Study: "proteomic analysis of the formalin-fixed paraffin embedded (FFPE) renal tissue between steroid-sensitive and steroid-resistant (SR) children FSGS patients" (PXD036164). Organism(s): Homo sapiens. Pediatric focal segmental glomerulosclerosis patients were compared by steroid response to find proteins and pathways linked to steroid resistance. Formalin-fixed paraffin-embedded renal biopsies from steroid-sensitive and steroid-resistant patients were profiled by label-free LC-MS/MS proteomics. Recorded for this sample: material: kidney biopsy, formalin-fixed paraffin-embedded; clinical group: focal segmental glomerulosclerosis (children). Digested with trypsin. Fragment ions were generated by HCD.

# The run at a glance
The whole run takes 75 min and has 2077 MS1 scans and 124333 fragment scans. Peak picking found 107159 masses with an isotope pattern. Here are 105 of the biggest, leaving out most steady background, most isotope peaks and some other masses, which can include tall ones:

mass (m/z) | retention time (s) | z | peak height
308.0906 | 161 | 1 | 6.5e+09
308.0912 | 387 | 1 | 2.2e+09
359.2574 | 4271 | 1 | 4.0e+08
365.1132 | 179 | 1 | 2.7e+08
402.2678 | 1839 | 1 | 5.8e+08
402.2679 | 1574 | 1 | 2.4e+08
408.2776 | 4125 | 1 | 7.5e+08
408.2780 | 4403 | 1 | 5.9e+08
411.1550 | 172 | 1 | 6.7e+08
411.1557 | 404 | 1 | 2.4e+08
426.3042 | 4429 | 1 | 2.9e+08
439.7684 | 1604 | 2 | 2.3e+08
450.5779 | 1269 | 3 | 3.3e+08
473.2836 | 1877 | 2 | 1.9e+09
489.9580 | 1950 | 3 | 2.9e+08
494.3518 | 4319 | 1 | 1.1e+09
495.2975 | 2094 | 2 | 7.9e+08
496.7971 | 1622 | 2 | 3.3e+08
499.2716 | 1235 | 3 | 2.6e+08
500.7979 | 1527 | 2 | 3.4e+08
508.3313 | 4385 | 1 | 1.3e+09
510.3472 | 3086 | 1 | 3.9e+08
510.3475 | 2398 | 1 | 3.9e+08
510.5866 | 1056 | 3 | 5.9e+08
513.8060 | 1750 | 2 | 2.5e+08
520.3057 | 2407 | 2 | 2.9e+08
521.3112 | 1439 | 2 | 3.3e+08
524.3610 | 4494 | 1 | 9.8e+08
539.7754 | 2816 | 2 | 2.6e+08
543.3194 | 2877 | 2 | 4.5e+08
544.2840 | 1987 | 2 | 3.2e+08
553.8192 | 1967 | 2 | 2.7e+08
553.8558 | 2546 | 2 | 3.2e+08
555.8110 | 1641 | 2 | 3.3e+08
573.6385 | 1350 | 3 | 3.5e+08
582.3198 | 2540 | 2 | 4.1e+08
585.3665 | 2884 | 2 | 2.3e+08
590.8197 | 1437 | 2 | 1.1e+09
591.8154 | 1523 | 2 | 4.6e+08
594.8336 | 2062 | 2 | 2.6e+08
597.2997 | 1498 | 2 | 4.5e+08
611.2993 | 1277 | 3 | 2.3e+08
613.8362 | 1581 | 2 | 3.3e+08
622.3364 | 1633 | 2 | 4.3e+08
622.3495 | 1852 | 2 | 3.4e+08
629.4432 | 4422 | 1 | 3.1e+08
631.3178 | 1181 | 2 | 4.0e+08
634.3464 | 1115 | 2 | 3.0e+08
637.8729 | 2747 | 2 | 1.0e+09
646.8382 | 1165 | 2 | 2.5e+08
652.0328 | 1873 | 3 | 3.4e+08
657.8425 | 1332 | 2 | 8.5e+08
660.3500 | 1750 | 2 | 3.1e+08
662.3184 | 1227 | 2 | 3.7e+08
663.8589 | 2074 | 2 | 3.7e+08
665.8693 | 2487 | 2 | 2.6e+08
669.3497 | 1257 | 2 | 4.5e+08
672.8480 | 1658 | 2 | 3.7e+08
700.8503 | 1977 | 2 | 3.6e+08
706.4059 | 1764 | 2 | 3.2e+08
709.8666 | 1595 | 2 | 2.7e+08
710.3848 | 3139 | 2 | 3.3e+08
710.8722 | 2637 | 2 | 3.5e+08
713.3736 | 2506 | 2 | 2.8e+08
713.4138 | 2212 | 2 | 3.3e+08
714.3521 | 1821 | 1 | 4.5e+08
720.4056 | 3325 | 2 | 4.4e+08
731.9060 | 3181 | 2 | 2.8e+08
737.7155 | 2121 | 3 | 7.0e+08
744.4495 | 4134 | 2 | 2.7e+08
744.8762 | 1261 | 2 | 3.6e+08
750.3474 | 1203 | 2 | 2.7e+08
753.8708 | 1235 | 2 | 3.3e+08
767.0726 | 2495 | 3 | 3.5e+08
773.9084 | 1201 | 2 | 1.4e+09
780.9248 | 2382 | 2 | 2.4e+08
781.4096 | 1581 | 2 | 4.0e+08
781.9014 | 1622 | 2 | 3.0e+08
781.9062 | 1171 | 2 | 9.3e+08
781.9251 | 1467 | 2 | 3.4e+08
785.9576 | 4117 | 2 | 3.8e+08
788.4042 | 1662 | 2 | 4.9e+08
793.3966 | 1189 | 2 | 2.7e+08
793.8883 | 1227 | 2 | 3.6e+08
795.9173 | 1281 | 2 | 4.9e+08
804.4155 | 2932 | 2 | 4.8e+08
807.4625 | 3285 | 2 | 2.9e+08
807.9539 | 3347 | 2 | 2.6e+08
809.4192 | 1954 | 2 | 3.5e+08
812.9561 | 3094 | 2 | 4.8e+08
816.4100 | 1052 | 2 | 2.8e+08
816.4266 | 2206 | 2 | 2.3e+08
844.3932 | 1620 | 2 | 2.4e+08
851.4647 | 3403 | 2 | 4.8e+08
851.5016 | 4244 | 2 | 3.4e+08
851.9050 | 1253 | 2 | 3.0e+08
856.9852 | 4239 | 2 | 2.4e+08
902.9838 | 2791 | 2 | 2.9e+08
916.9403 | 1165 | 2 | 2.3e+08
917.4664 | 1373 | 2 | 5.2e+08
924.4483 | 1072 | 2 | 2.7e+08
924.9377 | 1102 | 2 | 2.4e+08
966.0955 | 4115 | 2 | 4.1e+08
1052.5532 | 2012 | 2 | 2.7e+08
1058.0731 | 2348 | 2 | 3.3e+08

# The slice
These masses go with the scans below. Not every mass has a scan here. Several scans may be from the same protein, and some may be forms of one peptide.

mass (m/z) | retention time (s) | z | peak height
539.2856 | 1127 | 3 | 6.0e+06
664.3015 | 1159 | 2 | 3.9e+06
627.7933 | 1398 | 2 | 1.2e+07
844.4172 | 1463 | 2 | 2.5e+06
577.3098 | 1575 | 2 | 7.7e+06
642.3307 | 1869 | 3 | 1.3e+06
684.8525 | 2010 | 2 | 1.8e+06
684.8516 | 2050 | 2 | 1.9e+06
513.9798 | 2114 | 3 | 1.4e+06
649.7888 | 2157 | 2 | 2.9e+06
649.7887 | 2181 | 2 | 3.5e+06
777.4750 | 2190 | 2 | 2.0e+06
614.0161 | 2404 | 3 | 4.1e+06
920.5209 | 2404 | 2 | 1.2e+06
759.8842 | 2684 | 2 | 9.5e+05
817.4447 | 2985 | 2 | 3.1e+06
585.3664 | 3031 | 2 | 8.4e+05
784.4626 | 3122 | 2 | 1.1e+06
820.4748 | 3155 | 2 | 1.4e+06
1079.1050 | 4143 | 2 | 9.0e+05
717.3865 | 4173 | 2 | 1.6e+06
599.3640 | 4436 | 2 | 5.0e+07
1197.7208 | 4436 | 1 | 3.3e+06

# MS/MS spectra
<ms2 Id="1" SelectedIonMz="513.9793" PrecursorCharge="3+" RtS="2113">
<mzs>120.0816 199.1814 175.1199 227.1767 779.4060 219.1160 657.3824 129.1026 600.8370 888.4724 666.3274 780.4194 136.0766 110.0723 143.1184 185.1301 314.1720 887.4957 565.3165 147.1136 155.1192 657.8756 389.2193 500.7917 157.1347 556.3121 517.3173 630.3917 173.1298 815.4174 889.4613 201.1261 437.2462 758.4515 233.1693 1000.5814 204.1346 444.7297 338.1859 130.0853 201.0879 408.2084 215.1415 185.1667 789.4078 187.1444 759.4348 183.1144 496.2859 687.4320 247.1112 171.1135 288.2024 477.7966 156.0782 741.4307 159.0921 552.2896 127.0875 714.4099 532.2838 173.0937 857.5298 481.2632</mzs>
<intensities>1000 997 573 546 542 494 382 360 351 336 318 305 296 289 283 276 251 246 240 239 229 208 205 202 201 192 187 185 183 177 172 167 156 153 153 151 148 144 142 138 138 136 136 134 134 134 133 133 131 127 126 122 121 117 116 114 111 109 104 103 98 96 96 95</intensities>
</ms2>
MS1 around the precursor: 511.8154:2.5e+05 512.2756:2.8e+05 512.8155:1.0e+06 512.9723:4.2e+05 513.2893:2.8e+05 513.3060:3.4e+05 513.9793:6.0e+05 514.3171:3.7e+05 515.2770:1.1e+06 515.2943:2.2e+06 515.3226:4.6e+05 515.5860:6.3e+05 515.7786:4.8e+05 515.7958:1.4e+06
Likeliest peptide: ILLAELEQLKGQGK (99%)
What each peak is: y1-H2O 129.1026; y1-NH3 130.0853; y1 147.1136; a2 199.1814; y2 204.1346; b2 227.1767; internal-LAE 314.1720; y4 389.2193; y9 2+ 500.7917; y5 517.3173; y10-H2O 2+ 556.3121; y10 2+ 565.3165; y11 2+ 600.8370; y6 630.3917; y12 2+ 657.3824; y7-NH3 741.4307; y7 758.4515; y8 887.4957; y9 1000.5814

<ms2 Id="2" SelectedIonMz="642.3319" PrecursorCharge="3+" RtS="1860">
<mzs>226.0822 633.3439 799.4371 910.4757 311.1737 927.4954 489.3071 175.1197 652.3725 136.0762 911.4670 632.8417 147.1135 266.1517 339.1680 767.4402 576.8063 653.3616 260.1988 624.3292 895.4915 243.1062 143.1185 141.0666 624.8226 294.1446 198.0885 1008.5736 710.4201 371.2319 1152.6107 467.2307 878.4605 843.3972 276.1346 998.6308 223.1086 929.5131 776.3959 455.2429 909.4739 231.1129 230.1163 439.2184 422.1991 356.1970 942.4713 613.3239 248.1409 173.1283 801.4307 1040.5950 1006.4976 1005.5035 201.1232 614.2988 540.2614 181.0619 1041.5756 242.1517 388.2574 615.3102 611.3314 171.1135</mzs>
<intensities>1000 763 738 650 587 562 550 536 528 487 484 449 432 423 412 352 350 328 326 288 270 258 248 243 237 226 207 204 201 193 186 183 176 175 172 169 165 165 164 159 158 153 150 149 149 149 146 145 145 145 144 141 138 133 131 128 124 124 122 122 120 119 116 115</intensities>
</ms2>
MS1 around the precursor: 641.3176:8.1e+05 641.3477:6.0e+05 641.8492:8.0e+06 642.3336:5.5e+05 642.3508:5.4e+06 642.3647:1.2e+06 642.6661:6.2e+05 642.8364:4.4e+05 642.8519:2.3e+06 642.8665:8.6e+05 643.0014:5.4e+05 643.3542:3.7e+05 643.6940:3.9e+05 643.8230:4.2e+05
Likeliest peptide: ETNLDSLPLVDTHSK(succ)R (40%); or anything else (60%)
What each peak is: y1 175.1197; y6 2+ 422.1991; y9 2+ 576.8063; y10-H2O 2+ 624.3292; y10-NH3 2+ 624.8226; y10 2+ 633.3439; y6 843.3972; y7 942.4713; y9 1152.6107

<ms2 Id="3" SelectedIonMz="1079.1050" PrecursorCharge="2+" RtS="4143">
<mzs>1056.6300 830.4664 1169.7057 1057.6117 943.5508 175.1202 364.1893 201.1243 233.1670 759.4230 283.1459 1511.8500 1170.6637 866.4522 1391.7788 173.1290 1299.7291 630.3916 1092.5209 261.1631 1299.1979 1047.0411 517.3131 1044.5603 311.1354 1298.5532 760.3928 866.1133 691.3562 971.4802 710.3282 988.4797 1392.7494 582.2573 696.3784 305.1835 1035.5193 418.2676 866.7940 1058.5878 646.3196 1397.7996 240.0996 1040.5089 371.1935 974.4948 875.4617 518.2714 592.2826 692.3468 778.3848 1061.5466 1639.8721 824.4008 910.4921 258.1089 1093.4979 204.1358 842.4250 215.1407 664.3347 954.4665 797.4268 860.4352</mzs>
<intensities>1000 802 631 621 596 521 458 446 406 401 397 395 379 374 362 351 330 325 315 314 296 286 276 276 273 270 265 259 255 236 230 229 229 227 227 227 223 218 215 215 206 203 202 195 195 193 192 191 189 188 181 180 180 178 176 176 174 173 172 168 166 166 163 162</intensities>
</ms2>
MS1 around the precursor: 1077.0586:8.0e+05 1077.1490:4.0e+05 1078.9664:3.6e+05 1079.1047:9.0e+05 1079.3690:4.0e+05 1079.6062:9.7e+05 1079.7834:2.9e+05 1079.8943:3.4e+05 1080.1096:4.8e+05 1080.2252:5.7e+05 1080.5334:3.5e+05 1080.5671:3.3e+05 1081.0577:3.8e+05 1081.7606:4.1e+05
Likeliest peptide: FLEQQNK(succ)ILLAELEQLK (90%)
What each peak is: a2 233.1670; b2 261.1631; internal-LEQ 371.1935; y5 630.3916; b5 646.3196; y6 759.4230; y7 830.4664; y8 943.5508; b7 988.4797; y9 1056.6300; y10 1169.7057; y11 1397.7996; y12 1511.8500

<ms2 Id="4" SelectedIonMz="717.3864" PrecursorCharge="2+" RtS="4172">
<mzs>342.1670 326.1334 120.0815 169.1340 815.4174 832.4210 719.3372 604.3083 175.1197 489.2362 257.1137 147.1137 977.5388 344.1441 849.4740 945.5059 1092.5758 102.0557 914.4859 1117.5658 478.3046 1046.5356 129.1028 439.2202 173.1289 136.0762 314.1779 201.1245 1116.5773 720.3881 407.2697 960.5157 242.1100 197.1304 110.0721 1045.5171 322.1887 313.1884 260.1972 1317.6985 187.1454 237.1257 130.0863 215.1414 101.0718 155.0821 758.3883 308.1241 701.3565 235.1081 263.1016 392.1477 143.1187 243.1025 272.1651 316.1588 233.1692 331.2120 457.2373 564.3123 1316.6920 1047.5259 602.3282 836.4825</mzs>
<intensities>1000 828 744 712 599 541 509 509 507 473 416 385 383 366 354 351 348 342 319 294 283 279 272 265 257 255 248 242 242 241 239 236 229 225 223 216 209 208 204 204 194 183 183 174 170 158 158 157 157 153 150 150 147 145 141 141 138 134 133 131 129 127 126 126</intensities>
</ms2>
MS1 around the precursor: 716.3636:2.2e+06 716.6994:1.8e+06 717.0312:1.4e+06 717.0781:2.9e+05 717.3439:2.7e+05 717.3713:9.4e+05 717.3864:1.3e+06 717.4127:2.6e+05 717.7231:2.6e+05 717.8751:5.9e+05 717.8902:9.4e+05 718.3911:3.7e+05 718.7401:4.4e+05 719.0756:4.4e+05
Likeliest peptide: (fo)-VESLQEEIAFLK (90%)
What each peak is: immonium Q 101.0718; immonium E 102.0557; immonium F 120.0815; y1-H2O 129.1028; y1-NH3 130.0863; y1 147.1137; b2 257.1137; y2 260.1972; b3-H2O 326.1334; b3 344.1441; y3 407.2697; b4-H2O 439.2202; b4 457.2373; y4 478.3046; y7 849.4740; y8-NH3 960.5157; y8 977.5388

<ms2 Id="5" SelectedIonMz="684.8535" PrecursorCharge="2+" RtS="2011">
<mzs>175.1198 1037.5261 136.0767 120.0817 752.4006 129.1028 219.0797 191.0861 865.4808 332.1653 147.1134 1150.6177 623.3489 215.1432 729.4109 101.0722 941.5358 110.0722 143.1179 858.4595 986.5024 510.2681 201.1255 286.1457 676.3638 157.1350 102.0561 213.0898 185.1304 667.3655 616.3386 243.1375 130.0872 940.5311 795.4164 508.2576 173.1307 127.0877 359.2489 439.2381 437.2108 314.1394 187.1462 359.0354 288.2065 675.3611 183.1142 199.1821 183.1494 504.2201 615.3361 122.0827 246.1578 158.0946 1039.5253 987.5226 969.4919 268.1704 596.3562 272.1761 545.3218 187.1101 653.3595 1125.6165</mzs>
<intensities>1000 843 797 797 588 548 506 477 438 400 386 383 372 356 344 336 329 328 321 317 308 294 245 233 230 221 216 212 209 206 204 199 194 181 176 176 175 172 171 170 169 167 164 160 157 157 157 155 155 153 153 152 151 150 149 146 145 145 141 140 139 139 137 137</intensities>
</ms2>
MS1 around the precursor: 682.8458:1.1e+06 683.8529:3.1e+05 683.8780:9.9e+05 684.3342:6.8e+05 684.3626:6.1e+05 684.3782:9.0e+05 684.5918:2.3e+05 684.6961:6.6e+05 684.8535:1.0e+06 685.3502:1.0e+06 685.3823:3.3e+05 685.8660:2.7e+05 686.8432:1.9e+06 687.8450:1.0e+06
Likeliest peptide: M(ox)ALD(cam)IEIATYR (90%)
What each peak is: immonium E 102.0561; immonium Y 136.0767; y1-NH3 158.0946; y1 175.1198; a2 191.0861; b2 219.0797; b3 332.1653; y3 439.2381; b4 504.2201; y4 510.2681; y5 623.3489; y6 752.4006; y7 865.4808; y8 1037.5261; y9 1150.6177

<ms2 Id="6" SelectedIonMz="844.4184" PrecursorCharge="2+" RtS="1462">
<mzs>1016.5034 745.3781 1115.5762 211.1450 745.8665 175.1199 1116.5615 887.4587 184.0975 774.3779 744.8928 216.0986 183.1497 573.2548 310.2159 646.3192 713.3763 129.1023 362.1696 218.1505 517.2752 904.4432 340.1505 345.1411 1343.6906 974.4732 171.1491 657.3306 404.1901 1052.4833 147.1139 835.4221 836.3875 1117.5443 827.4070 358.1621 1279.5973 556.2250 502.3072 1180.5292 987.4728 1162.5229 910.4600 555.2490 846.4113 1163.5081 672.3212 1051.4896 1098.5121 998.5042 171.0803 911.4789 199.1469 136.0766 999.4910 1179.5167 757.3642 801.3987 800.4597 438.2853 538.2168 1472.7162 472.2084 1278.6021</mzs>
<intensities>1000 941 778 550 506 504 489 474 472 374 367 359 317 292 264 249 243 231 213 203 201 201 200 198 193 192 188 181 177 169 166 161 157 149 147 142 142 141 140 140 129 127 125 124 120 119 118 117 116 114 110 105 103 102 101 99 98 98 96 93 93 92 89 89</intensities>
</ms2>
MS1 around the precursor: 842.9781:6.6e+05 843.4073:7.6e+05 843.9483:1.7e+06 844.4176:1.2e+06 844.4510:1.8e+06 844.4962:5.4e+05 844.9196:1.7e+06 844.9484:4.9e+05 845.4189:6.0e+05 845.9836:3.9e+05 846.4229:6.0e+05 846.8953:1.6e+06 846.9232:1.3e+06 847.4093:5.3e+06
Likeliest peptide: TNEK(succ)VELQELNDR (90%)
What each peak is: y1 175.1199; b2 216.0986; b3 345.1411; y3 404.1901; internal-NEK(succ) 472.2084; y4 517.2752; b4-H2O 555.2490; b4-NH3 556.2250; b4 573.2548; y5 646.3192; b5 672.3212; b12 2+ 757.3642; y6 774.3779; y7 887.4587; y8-H2O 998.5042; y8-NH3 999.4910; y8 1016.5034; y9 1115.5762; y10 1343.6906; y11 1472.7162

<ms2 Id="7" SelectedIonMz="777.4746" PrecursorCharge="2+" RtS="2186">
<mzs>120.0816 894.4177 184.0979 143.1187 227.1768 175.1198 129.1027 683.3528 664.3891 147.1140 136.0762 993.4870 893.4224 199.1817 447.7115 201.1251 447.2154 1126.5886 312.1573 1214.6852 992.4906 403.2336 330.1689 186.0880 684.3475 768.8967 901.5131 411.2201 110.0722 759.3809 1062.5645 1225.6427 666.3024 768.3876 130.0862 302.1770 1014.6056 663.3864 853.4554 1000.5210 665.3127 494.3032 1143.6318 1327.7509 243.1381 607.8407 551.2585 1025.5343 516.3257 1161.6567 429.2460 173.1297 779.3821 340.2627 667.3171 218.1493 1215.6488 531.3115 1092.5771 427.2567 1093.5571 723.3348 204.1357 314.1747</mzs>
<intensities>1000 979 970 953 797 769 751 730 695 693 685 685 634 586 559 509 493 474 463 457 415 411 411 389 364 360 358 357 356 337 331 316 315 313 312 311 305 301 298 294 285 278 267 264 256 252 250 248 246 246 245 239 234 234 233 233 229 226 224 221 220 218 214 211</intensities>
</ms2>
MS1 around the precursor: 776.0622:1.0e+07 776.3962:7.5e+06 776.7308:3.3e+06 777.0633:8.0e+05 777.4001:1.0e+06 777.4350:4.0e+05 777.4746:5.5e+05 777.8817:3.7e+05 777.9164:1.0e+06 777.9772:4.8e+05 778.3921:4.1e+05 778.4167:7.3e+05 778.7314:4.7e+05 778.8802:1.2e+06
Likeliest peptide: ILLAELEQLK(me)GQGK (35%); or ILLAELE(me)QLKGQGK (15%); or anything else (50%)
What each peak is, assuming the first: y1-H2O 129.1027; y1-NH3 130.0862; y1 147.1140; a2 199.1817; y2 204.1357; b2 227.1768; internal-LAE 314.1747; b3 340.2627; internal-LLAE 427.2567; y11 2+ 607.8407; y12 2+ 664.3891; y8 901.5131; y9 1014.6056; y10 1143.6318; y11 1214.6852; y12 1327.7509

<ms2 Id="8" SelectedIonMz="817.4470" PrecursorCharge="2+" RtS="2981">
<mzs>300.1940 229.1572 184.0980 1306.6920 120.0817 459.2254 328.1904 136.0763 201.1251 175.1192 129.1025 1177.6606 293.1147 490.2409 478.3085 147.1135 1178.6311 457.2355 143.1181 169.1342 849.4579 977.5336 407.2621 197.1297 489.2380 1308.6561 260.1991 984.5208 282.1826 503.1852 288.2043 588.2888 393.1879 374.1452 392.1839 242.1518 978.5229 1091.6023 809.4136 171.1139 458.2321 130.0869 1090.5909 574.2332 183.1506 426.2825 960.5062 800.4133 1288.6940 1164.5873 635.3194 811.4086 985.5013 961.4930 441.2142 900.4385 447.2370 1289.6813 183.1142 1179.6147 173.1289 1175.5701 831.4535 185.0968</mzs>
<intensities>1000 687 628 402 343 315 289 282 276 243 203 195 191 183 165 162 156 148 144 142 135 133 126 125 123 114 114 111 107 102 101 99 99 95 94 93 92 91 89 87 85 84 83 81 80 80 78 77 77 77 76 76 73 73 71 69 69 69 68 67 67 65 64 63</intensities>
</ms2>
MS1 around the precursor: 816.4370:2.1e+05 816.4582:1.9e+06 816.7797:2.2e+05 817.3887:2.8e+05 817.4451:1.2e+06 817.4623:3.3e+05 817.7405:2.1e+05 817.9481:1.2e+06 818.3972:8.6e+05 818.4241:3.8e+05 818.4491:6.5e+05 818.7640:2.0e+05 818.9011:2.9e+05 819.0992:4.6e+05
Relative to scan 4, this peptide measures about 200.12 Da heavier. Recurring here: scan 4's y1, y2, y3, y4, y7 and y8. Moved by the same mass: that scan's b2 to 457.2355 (b3 here).
Likeliest peptide: K(succ)VESLQEEIAFLK (90%)
What each peak is: immonium F 120.0817; y1-H2O 129.1025; y1-NH3 130.0869; y1 147.1135; a1 201.1251; y2 260.1991; a2 300.1940; b2 328.1904; y3 407.2621; b3 457.2355; y4 478.3085; y7-H2O 831.4535; y7 849.4579; y8-NH3 960.5062; y8 977.5336; y10 1177.6606; y11-H2O 1288.6940; y11-NH3 1289.6813; y11 1306.6920

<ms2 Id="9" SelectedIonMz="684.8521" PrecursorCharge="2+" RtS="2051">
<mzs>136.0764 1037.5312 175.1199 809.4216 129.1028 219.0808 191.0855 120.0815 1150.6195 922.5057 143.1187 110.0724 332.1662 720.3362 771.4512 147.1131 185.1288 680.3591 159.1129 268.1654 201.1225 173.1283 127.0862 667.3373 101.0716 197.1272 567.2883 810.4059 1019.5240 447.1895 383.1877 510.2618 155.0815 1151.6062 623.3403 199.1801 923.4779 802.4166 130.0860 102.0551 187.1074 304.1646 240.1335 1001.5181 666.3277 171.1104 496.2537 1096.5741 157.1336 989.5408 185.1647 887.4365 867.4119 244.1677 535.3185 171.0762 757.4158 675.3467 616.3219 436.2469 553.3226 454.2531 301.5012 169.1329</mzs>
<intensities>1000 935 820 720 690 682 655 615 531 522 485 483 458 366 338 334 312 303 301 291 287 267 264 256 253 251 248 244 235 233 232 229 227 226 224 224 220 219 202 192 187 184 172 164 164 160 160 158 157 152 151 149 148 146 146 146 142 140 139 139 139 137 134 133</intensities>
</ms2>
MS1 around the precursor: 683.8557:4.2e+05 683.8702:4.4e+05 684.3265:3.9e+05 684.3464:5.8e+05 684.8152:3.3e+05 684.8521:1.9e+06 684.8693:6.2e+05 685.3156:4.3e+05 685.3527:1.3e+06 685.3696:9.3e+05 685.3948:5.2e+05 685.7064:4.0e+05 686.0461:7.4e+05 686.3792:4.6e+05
Likeliest peptide: unassigned

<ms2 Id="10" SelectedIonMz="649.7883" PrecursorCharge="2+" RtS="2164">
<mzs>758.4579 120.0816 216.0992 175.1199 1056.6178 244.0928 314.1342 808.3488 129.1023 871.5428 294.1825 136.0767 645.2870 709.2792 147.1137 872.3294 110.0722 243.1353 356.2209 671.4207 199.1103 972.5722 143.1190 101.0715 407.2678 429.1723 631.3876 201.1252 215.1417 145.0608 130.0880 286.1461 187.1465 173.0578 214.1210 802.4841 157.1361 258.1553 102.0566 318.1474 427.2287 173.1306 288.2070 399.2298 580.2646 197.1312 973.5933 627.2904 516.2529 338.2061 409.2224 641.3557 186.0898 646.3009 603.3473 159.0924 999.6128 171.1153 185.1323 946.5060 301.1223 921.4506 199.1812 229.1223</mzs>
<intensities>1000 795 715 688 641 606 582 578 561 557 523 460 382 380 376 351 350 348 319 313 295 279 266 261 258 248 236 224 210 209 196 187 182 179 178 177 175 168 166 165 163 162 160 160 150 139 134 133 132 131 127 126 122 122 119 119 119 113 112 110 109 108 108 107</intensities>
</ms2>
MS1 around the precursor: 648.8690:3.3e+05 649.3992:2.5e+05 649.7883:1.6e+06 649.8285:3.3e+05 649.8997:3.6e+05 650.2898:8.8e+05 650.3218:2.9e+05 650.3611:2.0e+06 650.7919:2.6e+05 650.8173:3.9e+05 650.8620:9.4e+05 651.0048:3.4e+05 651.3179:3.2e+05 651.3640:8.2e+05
Likeliest peptide: (fo)-LGDLYEEEM(ox)R (80%); or anything else (20%)
What each peak is: immonium Y 136.0767; a2 171.1153; y1 175.1199; b2 199.1103; y2-CH4SO 258.1553; b3 314.1342; y5-CH4SO 645.2870; y5 709.2792; y6-CH4SO 808.3488; y6 872.3294

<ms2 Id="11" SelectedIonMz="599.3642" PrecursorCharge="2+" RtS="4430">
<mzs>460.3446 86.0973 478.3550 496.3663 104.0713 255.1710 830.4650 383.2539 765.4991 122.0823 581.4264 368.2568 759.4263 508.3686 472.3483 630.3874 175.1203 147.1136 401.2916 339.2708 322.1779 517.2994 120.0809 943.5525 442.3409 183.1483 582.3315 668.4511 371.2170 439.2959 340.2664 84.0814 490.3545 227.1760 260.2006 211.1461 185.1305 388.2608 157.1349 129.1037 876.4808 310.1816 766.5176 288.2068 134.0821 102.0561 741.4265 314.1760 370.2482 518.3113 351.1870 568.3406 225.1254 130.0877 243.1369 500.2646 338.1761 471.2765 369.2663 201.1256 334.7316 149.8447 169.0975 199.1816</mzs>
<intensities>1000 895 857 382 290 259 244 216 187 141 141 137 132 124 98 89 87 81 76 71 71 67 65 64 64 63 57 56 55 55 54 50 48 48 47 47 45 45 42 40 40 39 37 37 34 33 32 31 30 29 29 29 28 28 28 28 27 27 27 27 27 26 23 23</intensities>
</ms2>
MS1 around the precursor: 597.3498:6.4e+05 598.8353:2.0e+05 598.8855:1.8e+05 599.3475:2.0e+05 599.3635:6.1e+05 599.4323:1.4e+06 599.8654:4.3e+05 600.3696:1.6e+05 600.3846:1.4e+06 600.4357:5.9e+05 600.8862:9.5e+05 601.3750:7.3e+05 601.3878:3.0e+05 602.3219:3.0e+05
Relative to scan 3, this peptide measures about 959.48 Da lighter. The peaks in common include that scan's y5, y6, y7 and y8.
Likeliest peptide: (fo)-ILLAELEQLK (90%)
What each peak is: immonium K-NH3 84.0814; immonium L/I 86.0973; immonium E 102.0561; y1-H2O 129.1037; y1-NH3 130.0877; y1 147.1136; a2 227.1760; b2 255.1710; y2 260.2006; internal-LAE 314.1760; a3 340.2664; b3 368.2568; y3-H2O 370.2482; y6-H2O 2+ 371.2170; y3 388.2608; b4 439.2959; y4-NH3 500.2646; y4 517.2994; b5 568.3406; y5 630.3874; y6-H2O 741.4265; y6 759.4263; y7 830.4650; y8 943.5525

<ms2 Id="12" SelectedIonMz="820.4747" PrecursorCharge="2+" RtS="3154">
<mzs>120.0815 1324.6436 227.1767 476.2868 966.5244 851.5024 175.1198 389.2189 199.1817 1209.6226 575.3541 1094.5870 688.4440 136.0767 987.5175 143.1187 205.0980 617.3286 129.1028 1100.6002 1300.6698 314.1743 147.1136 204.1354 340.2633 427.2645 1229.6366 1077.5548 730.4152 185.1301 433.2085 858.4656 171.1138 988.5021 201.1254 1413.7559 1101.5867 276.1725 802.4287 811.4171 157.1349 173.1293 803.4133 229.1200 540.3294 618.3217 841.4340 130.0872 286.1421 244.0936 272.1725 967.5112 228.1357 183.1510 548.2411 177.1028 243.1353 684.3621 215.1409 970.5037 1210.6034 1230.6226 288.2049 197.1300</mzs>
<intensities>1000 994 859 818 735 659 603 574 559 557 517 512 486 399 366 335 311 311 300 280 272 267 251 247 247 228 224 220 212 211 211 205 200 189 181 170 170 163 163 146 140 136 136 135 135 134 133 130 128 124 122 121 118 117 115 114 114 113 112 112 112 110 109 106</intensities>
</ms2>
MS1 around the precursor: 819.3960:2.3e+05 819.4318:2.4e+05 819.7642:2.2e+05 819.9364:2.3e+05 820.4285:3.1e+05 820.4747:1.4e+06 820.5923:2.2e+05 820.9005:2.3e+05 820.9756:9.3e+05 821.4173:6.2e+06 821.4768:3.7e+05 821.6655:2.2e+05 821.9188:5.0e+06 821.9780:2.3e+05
Relative to scan 1, this peptide measures about 100.02 Da heavier. Recurring here: that scan's b2, y1, y2 and y4. Shifted by that mass: scan 1's y5 to 617.3286, y6 to 730.4152, y7 to 858.4656, y8 to 987.5175, y9 to 1100.6002.
Likeliest peptide: ILLAELEQLK(succ)GQGK (90%)
What each peak is: y1-H2O 129.1028; y1-NH3 130.0872; y1 147.1136; a2 199.1817; y2 204.1354; b2 227.1767; internal-LAE 314.1743; b3 340.2633; y4 389.2189; b5 540.3294; y5 617.3286; y6 730.4152; y7-NH3 841.4340; y7 858.4656; y8-NH3 970.5037; y8 987.5175; y9 1100.6002; y10 1229.6366; y11 1300.6698; y12 1413.7559

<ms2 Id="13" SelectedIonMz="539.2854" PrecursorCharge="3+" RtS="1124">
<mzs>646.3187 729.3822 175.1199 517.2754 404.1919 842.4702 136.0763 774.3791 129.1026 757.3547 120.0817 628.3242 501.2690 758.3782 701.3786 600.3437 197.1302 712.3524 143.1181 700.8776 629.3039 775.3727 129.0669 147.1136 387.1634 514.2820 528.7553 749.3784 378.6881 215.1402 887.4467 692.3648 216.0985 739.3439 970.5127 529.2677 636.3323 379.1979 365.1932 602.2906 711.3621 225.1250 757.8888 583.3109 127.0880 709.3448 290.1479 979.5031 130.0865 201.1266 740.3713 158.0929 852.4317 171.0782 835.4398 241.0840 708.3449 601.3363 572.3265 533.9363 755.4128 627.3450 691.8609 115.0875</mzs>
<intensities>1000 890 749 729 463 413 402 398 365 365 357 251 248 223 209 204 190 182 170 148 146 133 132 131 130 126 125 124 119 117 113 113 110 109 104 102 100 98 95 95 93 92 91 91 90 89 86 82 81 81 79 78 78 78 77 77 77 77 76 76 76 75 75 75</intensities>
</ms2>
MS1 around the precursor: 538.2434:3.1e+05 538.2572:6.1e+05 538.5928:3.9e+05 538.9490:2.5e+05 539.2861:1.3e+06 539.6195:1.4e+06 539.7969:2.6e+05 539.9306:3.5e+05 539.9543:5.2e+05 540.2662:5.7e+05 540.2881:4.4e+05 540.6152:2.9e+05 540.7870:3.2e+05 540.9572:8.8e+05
Compared with scan 6, the neutral mass is about 71.99 Da lighter. Recurring here: scan 6's b2, y1, y3, y4, y5 and y6. Shifted by that mass: scan 6's b4 to 501.2690, b5 to 600.3437.
Likeliest peptide: TNE(me)K(me)VELQELNDR (90%)
What each peak is: y1-NH3 158.0929; y1 175.1199; b2 216.0985; y2 290.1479; b6 2+ 365.1932; y6-H2O 2+ 378.6881; y3-NH3 387.1634; y3 404.1919; b4 501.2690; y4 517.2754; b5-NH3 583.3109; b5 600.3437; y5 646.3187; y11-H2O 2+ 691.8609; y11-NH3 2+ 692.3648; y11 2+ 700.8776; y11 2+ iso1 701.3786; b6-H2O 711.3621; b6-NH3 712.3524; b6 729.3822; y12-NH3 2+ 749.3784; y6-NH3 757.3547; y12 2+ 757.8888; y6 774.3791; b7 842.4702; b8 970.5127

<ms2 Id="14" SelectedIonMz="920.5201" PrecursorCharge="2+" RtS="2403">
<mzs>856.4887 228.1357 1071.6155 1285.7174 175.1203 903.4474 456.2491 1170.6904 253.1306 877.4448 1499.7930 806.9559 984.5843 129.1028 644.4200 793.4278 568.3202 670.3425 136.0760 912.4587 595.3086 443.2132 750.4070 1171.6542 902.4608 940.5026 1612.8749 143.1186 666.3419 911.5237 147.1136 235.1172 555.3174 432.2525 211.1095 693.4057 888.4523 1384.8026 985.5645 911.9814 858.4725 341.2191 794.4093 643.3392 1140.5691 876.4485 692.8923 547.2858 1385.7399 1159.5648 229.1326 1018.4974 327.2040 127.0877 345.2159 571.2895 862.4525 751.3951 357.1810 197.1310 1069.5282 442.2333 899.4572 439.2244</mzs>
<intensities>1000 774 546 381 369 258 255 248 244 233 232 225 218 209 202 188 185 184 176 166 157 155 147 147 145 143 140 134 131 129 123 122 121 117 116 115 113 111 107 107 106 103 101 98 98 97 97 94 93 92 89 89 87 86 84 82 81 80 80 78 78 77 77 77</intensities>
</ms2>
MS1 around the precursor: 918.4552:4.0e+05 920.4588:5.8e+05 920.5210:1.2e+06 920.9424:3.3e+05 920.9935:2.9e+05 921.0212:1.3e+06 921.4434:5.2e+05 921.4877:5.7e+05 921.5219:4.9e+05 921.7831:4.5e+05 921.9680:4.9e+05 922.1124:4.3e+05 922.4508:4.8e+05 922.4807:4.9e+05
Likeliest peptide: VQIDVDVSKPDLTAALR (99%)
What each peak is: y1 175.1203; b2-NH3 211.1095; b2 228.1357; b3 341.2191; internal-QID 357.1810; b4-NH3 439.2244; internal-IDVD 443.2132; b4 456.2491; b5 555.3174; y6 644.4200; b6 670.3425; y13 2+ 692.8923; y14 2+ 750.4070; b7-H2O 751.3951; y15 2+ 806.9559; y8 856.4887; y16-NH3 2+ 862.4525; p-H2O 2+ 911.5237; p-NH3 2+ 911.9814; y9 984.5843; y10 1071.6155; y11 1170.6904; y12 1285.7174; y13 1384.8026; y14 1499.7930; y15 1612.8749

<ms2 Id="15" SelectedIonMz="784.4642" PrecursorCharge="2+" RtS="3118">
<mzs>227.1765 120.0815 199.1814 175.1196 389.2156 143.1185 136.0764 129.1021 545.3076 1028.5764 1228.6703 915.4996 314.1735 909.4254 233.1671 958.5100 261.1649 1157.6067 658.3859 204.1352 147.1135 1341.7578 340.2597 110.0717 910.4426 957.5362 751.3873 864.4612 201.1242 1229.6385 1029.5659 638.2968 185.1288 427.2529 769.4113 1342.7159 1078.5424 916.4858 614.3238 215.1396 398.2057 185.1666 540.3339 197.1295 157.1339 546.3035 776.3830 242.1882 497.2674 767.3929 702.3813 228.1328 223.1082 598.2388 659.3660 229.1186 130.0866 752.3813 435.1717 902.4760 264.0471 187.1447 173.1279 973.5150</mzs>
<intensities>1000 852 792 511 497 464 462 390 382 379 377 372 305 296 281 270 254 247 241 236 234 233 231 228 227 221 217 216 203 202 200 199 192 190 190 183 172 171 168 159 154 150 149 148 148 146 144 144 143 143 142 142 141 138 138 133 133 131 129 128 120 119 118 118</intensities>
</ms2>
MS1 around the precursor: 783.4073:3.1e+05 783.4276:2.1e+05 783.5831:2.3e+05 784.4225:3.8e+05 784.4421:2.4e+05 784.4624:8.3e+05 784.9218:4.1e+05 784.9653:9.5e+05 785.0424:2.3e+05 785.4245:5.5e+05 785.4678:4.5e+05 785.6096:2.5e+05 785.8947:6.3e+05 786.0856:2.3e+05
Against scan 1, this peptide measures about 28.00 Da heavier. Shared peaks include that scan's b2, y1, y2 and y4. Moved by the same mass: scan 1's y5 to 545.3076, y6 to 658.3859, y8 to 915.4996, y9 to 1028.5764.
Likeliest peptide: ILLAELEQLK(fo)GQGK (90%)
What each peak is: y1-H2O 129.1021; y1-NH3 130.0866; y1 147.1135; a2 199.1814; y2 204.1352; b2 227.1765; internal-LAE 314.1735; b3 340.2597; y4 389.2156; b5 540.3339; y5 545.3076; y6 658.3859; y7-NH3 769.4113; y8 915.4996; y9 1028.5764; y10 1157.6067; y11 1228.6703; y12 1341.7578

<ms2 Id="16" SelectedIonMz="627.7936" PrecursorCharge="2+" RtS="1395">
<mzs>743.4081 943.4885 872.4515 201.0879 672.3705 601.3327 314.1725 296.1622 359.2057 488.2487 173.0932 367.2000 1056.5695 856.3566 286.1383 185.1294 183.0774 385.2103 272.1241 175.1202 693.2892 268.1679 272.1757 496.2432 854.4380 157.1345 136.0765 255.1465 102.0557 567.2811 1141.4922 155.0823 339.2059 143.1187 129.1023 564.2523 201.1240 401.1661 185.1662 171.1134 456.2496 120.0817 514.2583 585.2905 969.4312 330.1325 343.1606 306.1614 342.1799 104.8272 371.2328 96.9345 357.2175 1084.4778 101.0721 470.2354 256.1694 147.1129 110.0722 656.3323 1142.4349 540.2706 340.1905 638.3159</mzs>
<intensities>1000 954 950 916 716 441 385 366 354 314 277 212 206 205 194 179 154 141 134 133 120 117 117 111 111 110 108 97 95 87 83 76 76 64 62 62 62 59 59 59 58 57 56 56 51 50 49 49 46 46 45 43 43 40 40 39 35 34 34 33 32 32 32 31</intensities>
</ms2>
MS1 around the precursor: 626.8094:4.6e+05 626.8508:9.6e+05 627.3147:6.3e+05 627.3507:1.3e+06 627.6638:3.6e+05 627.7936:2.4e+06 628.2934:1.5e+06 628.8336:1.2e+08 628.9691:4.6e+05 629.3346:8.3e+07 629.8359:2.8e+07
Likeliest peptide: LGDLYEEEMR (90%)
What each peak is: immonium E 102.0557; immonium Y 136.0765; a2 143.1187; b2 171.1134; y1 175.1202; b3 286.1383; y2 306.1614; y4 564.2523; y5 693.2892; y6 856.3566; y7 969.4312; y8 1084.4778; y9 1141.4922

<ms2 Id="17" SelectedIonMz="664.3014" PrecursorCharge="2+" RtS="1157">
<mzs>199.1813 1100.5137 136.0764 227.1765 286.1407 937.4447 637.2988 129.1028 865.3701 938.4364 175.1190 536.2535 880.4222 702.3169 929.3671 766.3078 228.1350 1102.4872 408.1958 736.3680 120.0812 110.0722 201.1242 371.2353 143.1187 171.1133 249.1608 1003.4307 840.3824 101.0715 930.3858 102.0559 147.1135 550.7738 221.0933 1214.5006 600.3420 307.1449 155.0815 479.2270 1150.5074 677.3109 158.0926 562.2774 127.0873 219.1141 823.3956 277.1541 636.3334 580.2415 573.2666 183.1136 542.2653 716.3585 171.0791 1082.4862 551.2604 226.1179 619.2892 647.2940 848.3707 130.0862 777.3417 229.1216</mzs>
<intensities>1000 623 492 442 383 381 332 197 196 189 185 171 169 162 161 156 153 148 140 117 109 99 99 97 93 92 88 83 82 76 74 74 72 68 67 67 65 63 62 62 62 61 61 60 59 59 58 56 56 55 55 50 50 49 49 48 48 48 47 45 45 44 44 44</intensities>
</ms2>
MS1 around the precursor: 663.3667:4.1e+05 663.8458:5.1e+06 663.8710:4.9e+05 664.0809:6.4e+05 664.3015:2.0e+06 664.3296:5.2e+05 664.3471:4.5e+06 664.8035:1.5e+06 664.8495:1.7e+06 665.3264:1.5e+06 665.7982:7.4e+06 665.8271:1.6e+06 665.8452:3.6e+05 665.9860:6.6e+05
Relative to scan 16, the neutral mass is about 73.02 Da heavier. Shared peaks include that scan's b2, b3 and y1. Shifted by that mass: that scan's y5 to 766.3078, y6 to 929.3671, y9 to 1214.5006.
Likeliest peptide: LGDLYE(cam)EEM(ox)R (70%); or anything else (30%)
What each peak is: immonium E 102.0559; immonium Y 136.0764; a2 143.1187; y1-NH3 158.0926; b2 171.1133; y1 175.1190; b3 286.1407; y4 580.2415; y5 766.3078; y6-CH4SO 865.3701; y6 929.3671; y9-CH4SO 1150.5074; y9 1214.5006

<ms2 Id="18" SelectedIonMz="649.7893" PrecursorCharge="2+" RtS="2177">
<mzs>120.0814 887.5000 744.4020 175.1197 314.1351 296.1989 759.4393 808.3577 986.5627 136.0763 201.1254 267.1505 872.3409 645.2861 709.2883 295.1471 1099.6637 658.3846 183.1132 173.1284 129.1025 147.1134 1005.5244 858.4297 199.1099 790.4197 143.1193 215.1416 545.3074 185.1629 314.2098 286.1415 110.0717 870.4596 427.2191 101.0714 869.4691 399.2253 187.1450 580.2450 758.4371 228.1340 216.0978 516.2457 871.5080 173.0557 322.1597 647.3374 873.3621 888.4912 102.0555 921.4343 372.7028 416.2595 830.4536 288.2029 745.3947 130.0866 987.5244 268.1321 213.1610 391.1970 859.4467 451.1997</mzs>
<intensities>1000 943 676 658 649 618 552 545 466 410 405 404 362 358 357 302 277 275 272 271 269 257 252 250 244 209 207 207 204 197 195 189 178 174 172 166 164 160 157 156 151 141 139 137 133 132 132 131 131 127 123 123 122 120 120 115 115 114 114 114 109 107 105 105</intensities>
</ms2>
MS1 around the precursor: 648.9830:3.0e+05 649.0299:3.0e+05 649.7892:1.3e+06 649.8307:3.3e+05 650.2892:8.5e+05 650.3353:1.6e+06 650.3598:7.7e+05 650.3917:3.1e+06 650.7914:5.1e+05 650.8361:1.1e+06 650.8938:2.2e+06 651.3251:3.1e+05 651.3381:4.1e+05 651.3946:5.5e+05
Likeliest peptide: (fo)-LGDLYEEEM(ox)R (85%); or anything else (15%)
What each peak is: immonium E 102.0555; immonium Y 136.0763; y1 175.1197; b2 199.1099; a3 286.1415; b3 314.1351; y2 322.1597; a4 399.2253; b4 427.2191; y3 451.1997; y4-CH4SO 516.2457; y4 580.2450; y5-CH4SO 645.2861; y5 709.2883; y6-CH4SO 808.3577; y6 872.3409; y7-CH4SO 921.4343

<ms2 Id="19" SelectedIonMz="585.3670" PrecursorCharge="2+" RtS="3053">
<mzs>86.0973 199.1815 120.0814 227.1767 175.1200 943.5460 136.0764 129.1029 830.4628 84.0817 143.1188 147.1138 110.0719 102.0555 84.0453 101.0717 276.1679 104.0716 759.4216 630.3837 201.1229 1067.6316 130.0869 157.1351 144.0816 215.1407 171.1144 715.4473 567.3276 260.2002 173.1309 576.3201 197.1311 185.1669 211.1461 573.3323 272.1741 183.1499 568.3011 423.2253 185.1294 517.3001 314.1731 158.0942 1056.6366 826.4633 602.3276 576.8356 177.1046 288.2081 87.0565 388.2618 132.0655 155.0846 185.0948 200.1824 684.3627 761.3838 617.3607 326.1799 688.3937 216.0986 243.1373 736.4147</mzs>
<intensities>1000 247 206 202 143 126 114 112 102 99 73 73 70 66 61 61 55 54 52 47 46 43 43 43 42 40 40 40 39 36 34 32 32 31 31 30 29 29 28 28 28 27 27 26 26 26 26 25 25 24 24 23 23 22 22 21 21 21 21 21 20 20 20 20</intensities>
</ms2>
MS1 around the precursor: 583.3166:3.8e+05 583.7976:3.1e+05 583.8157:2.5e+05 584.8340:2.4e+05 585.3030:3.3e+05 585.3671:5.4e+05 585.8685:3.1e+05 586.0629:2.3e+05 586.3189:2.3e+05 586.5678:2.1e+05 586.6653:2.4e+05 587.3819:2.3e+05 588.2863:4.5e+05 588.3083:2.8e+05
Against scan 11, the neutral mass is about 27.99 Da lighter. Recurring here: that scan's y1, y2, y3, y4, y5, y6, y7 and y8. Shifted by that mass: that scan's b2 to 227.1767.
Likeliest peptide: ILLAELEQLK (99%)
What each peak is: immonium E-H2O 84.0453; immonium K-NH3 84.0817; immonium L/I 86.0973; immonium Q 101.0717; immonium E 102.0555; y1-H2O 129.1029; y1-NH3 130.0869; y1 147.1138; internal-LA-CO 157.1351; internal-LA 185.1294; a2 199.1815; a2 iso1 200.1824; internal-EL-CO 215.1407; b2 227.1767; internal-EL 243.1373; y2 260.2002; internal-LAE 314.1731; y3 388.2618; y4 517.3001; y5 630.3837; y6 759.4216; y7 830.4628; y8 943.5460; y9 1056.6366

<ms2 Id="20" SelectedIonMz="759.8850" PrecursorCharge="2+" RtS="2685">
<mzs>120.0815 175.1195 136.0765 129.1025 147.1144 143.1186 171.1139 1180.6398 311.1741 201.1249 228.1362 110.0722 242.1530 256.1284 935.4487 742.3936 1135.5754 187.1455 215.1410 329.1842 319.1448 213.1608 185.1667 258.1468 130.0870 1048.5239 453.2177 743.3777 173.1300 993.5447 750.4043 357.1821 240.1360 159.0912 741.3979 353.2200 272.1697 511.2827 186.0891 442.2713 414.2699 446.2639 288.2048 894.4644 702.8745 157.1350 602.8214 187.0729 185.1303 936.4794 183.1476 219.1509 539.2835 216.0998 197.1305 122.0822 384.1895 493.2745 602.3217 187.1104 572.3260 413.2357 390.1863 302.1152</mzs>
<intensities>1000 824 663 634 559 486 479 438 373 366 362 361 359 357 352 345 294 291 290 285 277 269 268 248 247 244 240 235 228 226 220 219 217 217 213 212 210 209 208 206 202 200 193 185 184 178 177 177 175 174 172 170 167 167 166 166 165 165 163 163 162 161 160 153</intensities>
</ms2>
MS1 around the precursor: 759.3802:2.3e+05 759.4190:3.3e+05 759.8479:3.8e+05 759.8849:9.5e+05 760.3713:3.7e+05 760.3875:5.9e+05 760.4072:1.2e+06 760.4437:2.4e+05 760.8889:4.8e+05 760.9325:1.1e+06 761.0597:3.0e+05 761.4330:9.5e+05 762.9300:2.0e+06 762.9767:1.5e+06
Likeliest peptide: (fo)-QVQSLTC(cam)EVDALK (90%)
What each peak is: y1-H2O 129.1025; y1-NH3 130.0870; y1 147.1144; a2 228.1362; b2 256.1284; b3 384.1895; y4 446.2639; b4-H2O 453.2177; y8 935.4487; y9 1048.5239; y10 1135.5754

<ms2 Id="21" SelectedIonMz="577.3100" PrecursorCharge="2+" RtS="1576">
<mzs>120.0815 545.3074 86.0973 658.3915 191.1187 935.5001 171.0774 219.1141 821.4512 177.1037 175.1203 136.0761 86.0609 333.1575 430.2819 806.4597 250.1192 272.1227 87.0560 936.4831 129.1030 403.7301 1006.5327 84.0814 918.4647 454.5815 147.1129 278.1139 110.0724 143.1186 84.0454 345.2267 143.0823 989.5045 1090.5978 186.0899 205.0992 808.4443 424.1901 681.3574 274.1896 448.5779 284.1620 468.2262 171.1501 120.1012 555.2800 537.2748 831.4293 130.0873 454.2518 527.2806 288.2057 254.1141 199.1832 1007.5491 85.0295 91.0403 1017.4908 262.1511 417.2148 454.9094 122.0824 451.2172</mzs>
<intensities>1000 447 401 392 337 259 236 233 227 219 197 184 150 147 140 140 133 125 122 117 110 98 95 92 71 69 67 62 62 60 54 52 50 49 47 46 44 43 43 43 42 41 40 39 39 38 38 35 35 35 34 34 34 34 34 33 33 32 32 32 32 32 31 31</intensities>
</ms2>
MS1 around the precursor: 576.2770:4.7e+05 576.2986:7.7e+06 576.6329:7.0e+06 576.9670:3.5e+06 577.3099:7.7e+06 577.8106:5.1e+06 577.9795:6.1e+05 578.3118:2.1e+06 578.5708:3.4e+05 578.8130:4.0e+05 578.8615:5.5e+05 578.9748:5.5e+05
Likeliest peptide: FANYIDK(fo)VR (90%)
What each peak is: immonium L/I 86.0973; immonium N 87.0560; immonium F 120.0815; immonium Y 136.0761; y1 175.1203; internal-AN 186.0899; a2 191.1187; b2 219.1141; internal-NY-CO 250.1192; y2 274.1896; internal-NY 278.1139; b3 333.1575; y3 430.2819; y4 545.3074; y5 658.3915; y6 821.4512; y7-NH3 918.4647; y7 935.5001; y8-NH3 989.5045; y8 1006.5327

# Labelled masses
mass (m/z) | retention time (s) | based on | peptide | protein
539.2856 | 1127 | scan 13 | TNE(me)K(me)VELQELNDR | VIM (or a close relative)
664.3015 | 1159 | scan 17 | LGDLYE(cam)EEM(ox)R (uncertain) | VIM, if the peptide is right
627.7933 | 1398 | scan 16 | LGDLYEEEMR | VIM
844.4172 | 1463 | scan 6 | TNEK(succ)VELQELNDR | VIM (or a close relative)
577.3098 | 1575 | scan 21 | FANYIDK(fo)VR | VIM
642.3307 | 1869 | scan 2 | ETNLDSLPLVDTHSK(succ)R (only a guess) | VIM, if the peptide is right
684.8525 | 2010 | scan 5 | M(ox)ALD(cam)IEIATYR | VIM (or a close relative)
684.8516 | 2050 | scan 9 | not assigned | -
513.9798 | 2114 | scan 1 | ILLAELEQLKGQGK | VIM
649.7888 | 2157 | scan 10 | (fo)-LGDLYEEEM(ox)R (uncertain) | VIM, if the peptide is right
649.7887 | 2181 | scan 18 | (fo)-LGDLYEEEM(ox)R | VIM
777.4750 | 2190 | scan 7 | ILLAELEQLK(me)GQGK (only a guess) | VIM, if the peptide is right
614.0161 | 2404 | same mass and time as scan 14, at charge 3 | VQIDVDVSKPDLTAALR | VIM
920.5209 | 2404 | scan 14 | VQIDVDVSKPDLTAALR | VIM
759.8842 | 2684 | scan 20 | (fo)-QVQSLTC(cam)EVDALK | VIM
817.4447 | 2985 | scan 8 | K(succ)VESLQEEIAFLK | VIM
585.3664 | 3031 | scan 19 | ILLAELEQLK | VIM
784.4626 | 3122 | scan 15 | ILLAELEQLK(fo)GQGK | VIM
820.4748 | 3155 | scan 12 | ILLAELEQLK(succ)GQGK | VIM
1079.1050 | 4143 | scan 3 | FLEQQNK(succ)ILLAELEQLK | VIM
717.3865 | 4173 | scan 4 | (fo)-VESLQEEIAFLK | VIM
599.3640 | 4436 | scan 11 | (fo)-ILLAELEQLK | VIM
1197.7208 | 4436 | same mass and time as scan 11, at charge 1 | (fo)-ILLAELEQLK | VIM

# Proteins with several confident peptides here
- Scans 1, 3, 4, 5, 6, 8, 11, 12, 13, 14, 15, 16, 18, 19, 20 and 21: 11 peptides of Vimentin (VIM, P08670). These scans cover residues 101-143, 146-155, 223-235, 254-270, 322-334 and 391-401 of its 466 residues. 2 of the peptides could also come from a close relative. Scans 2, 7, 10 and 17 may belong here too.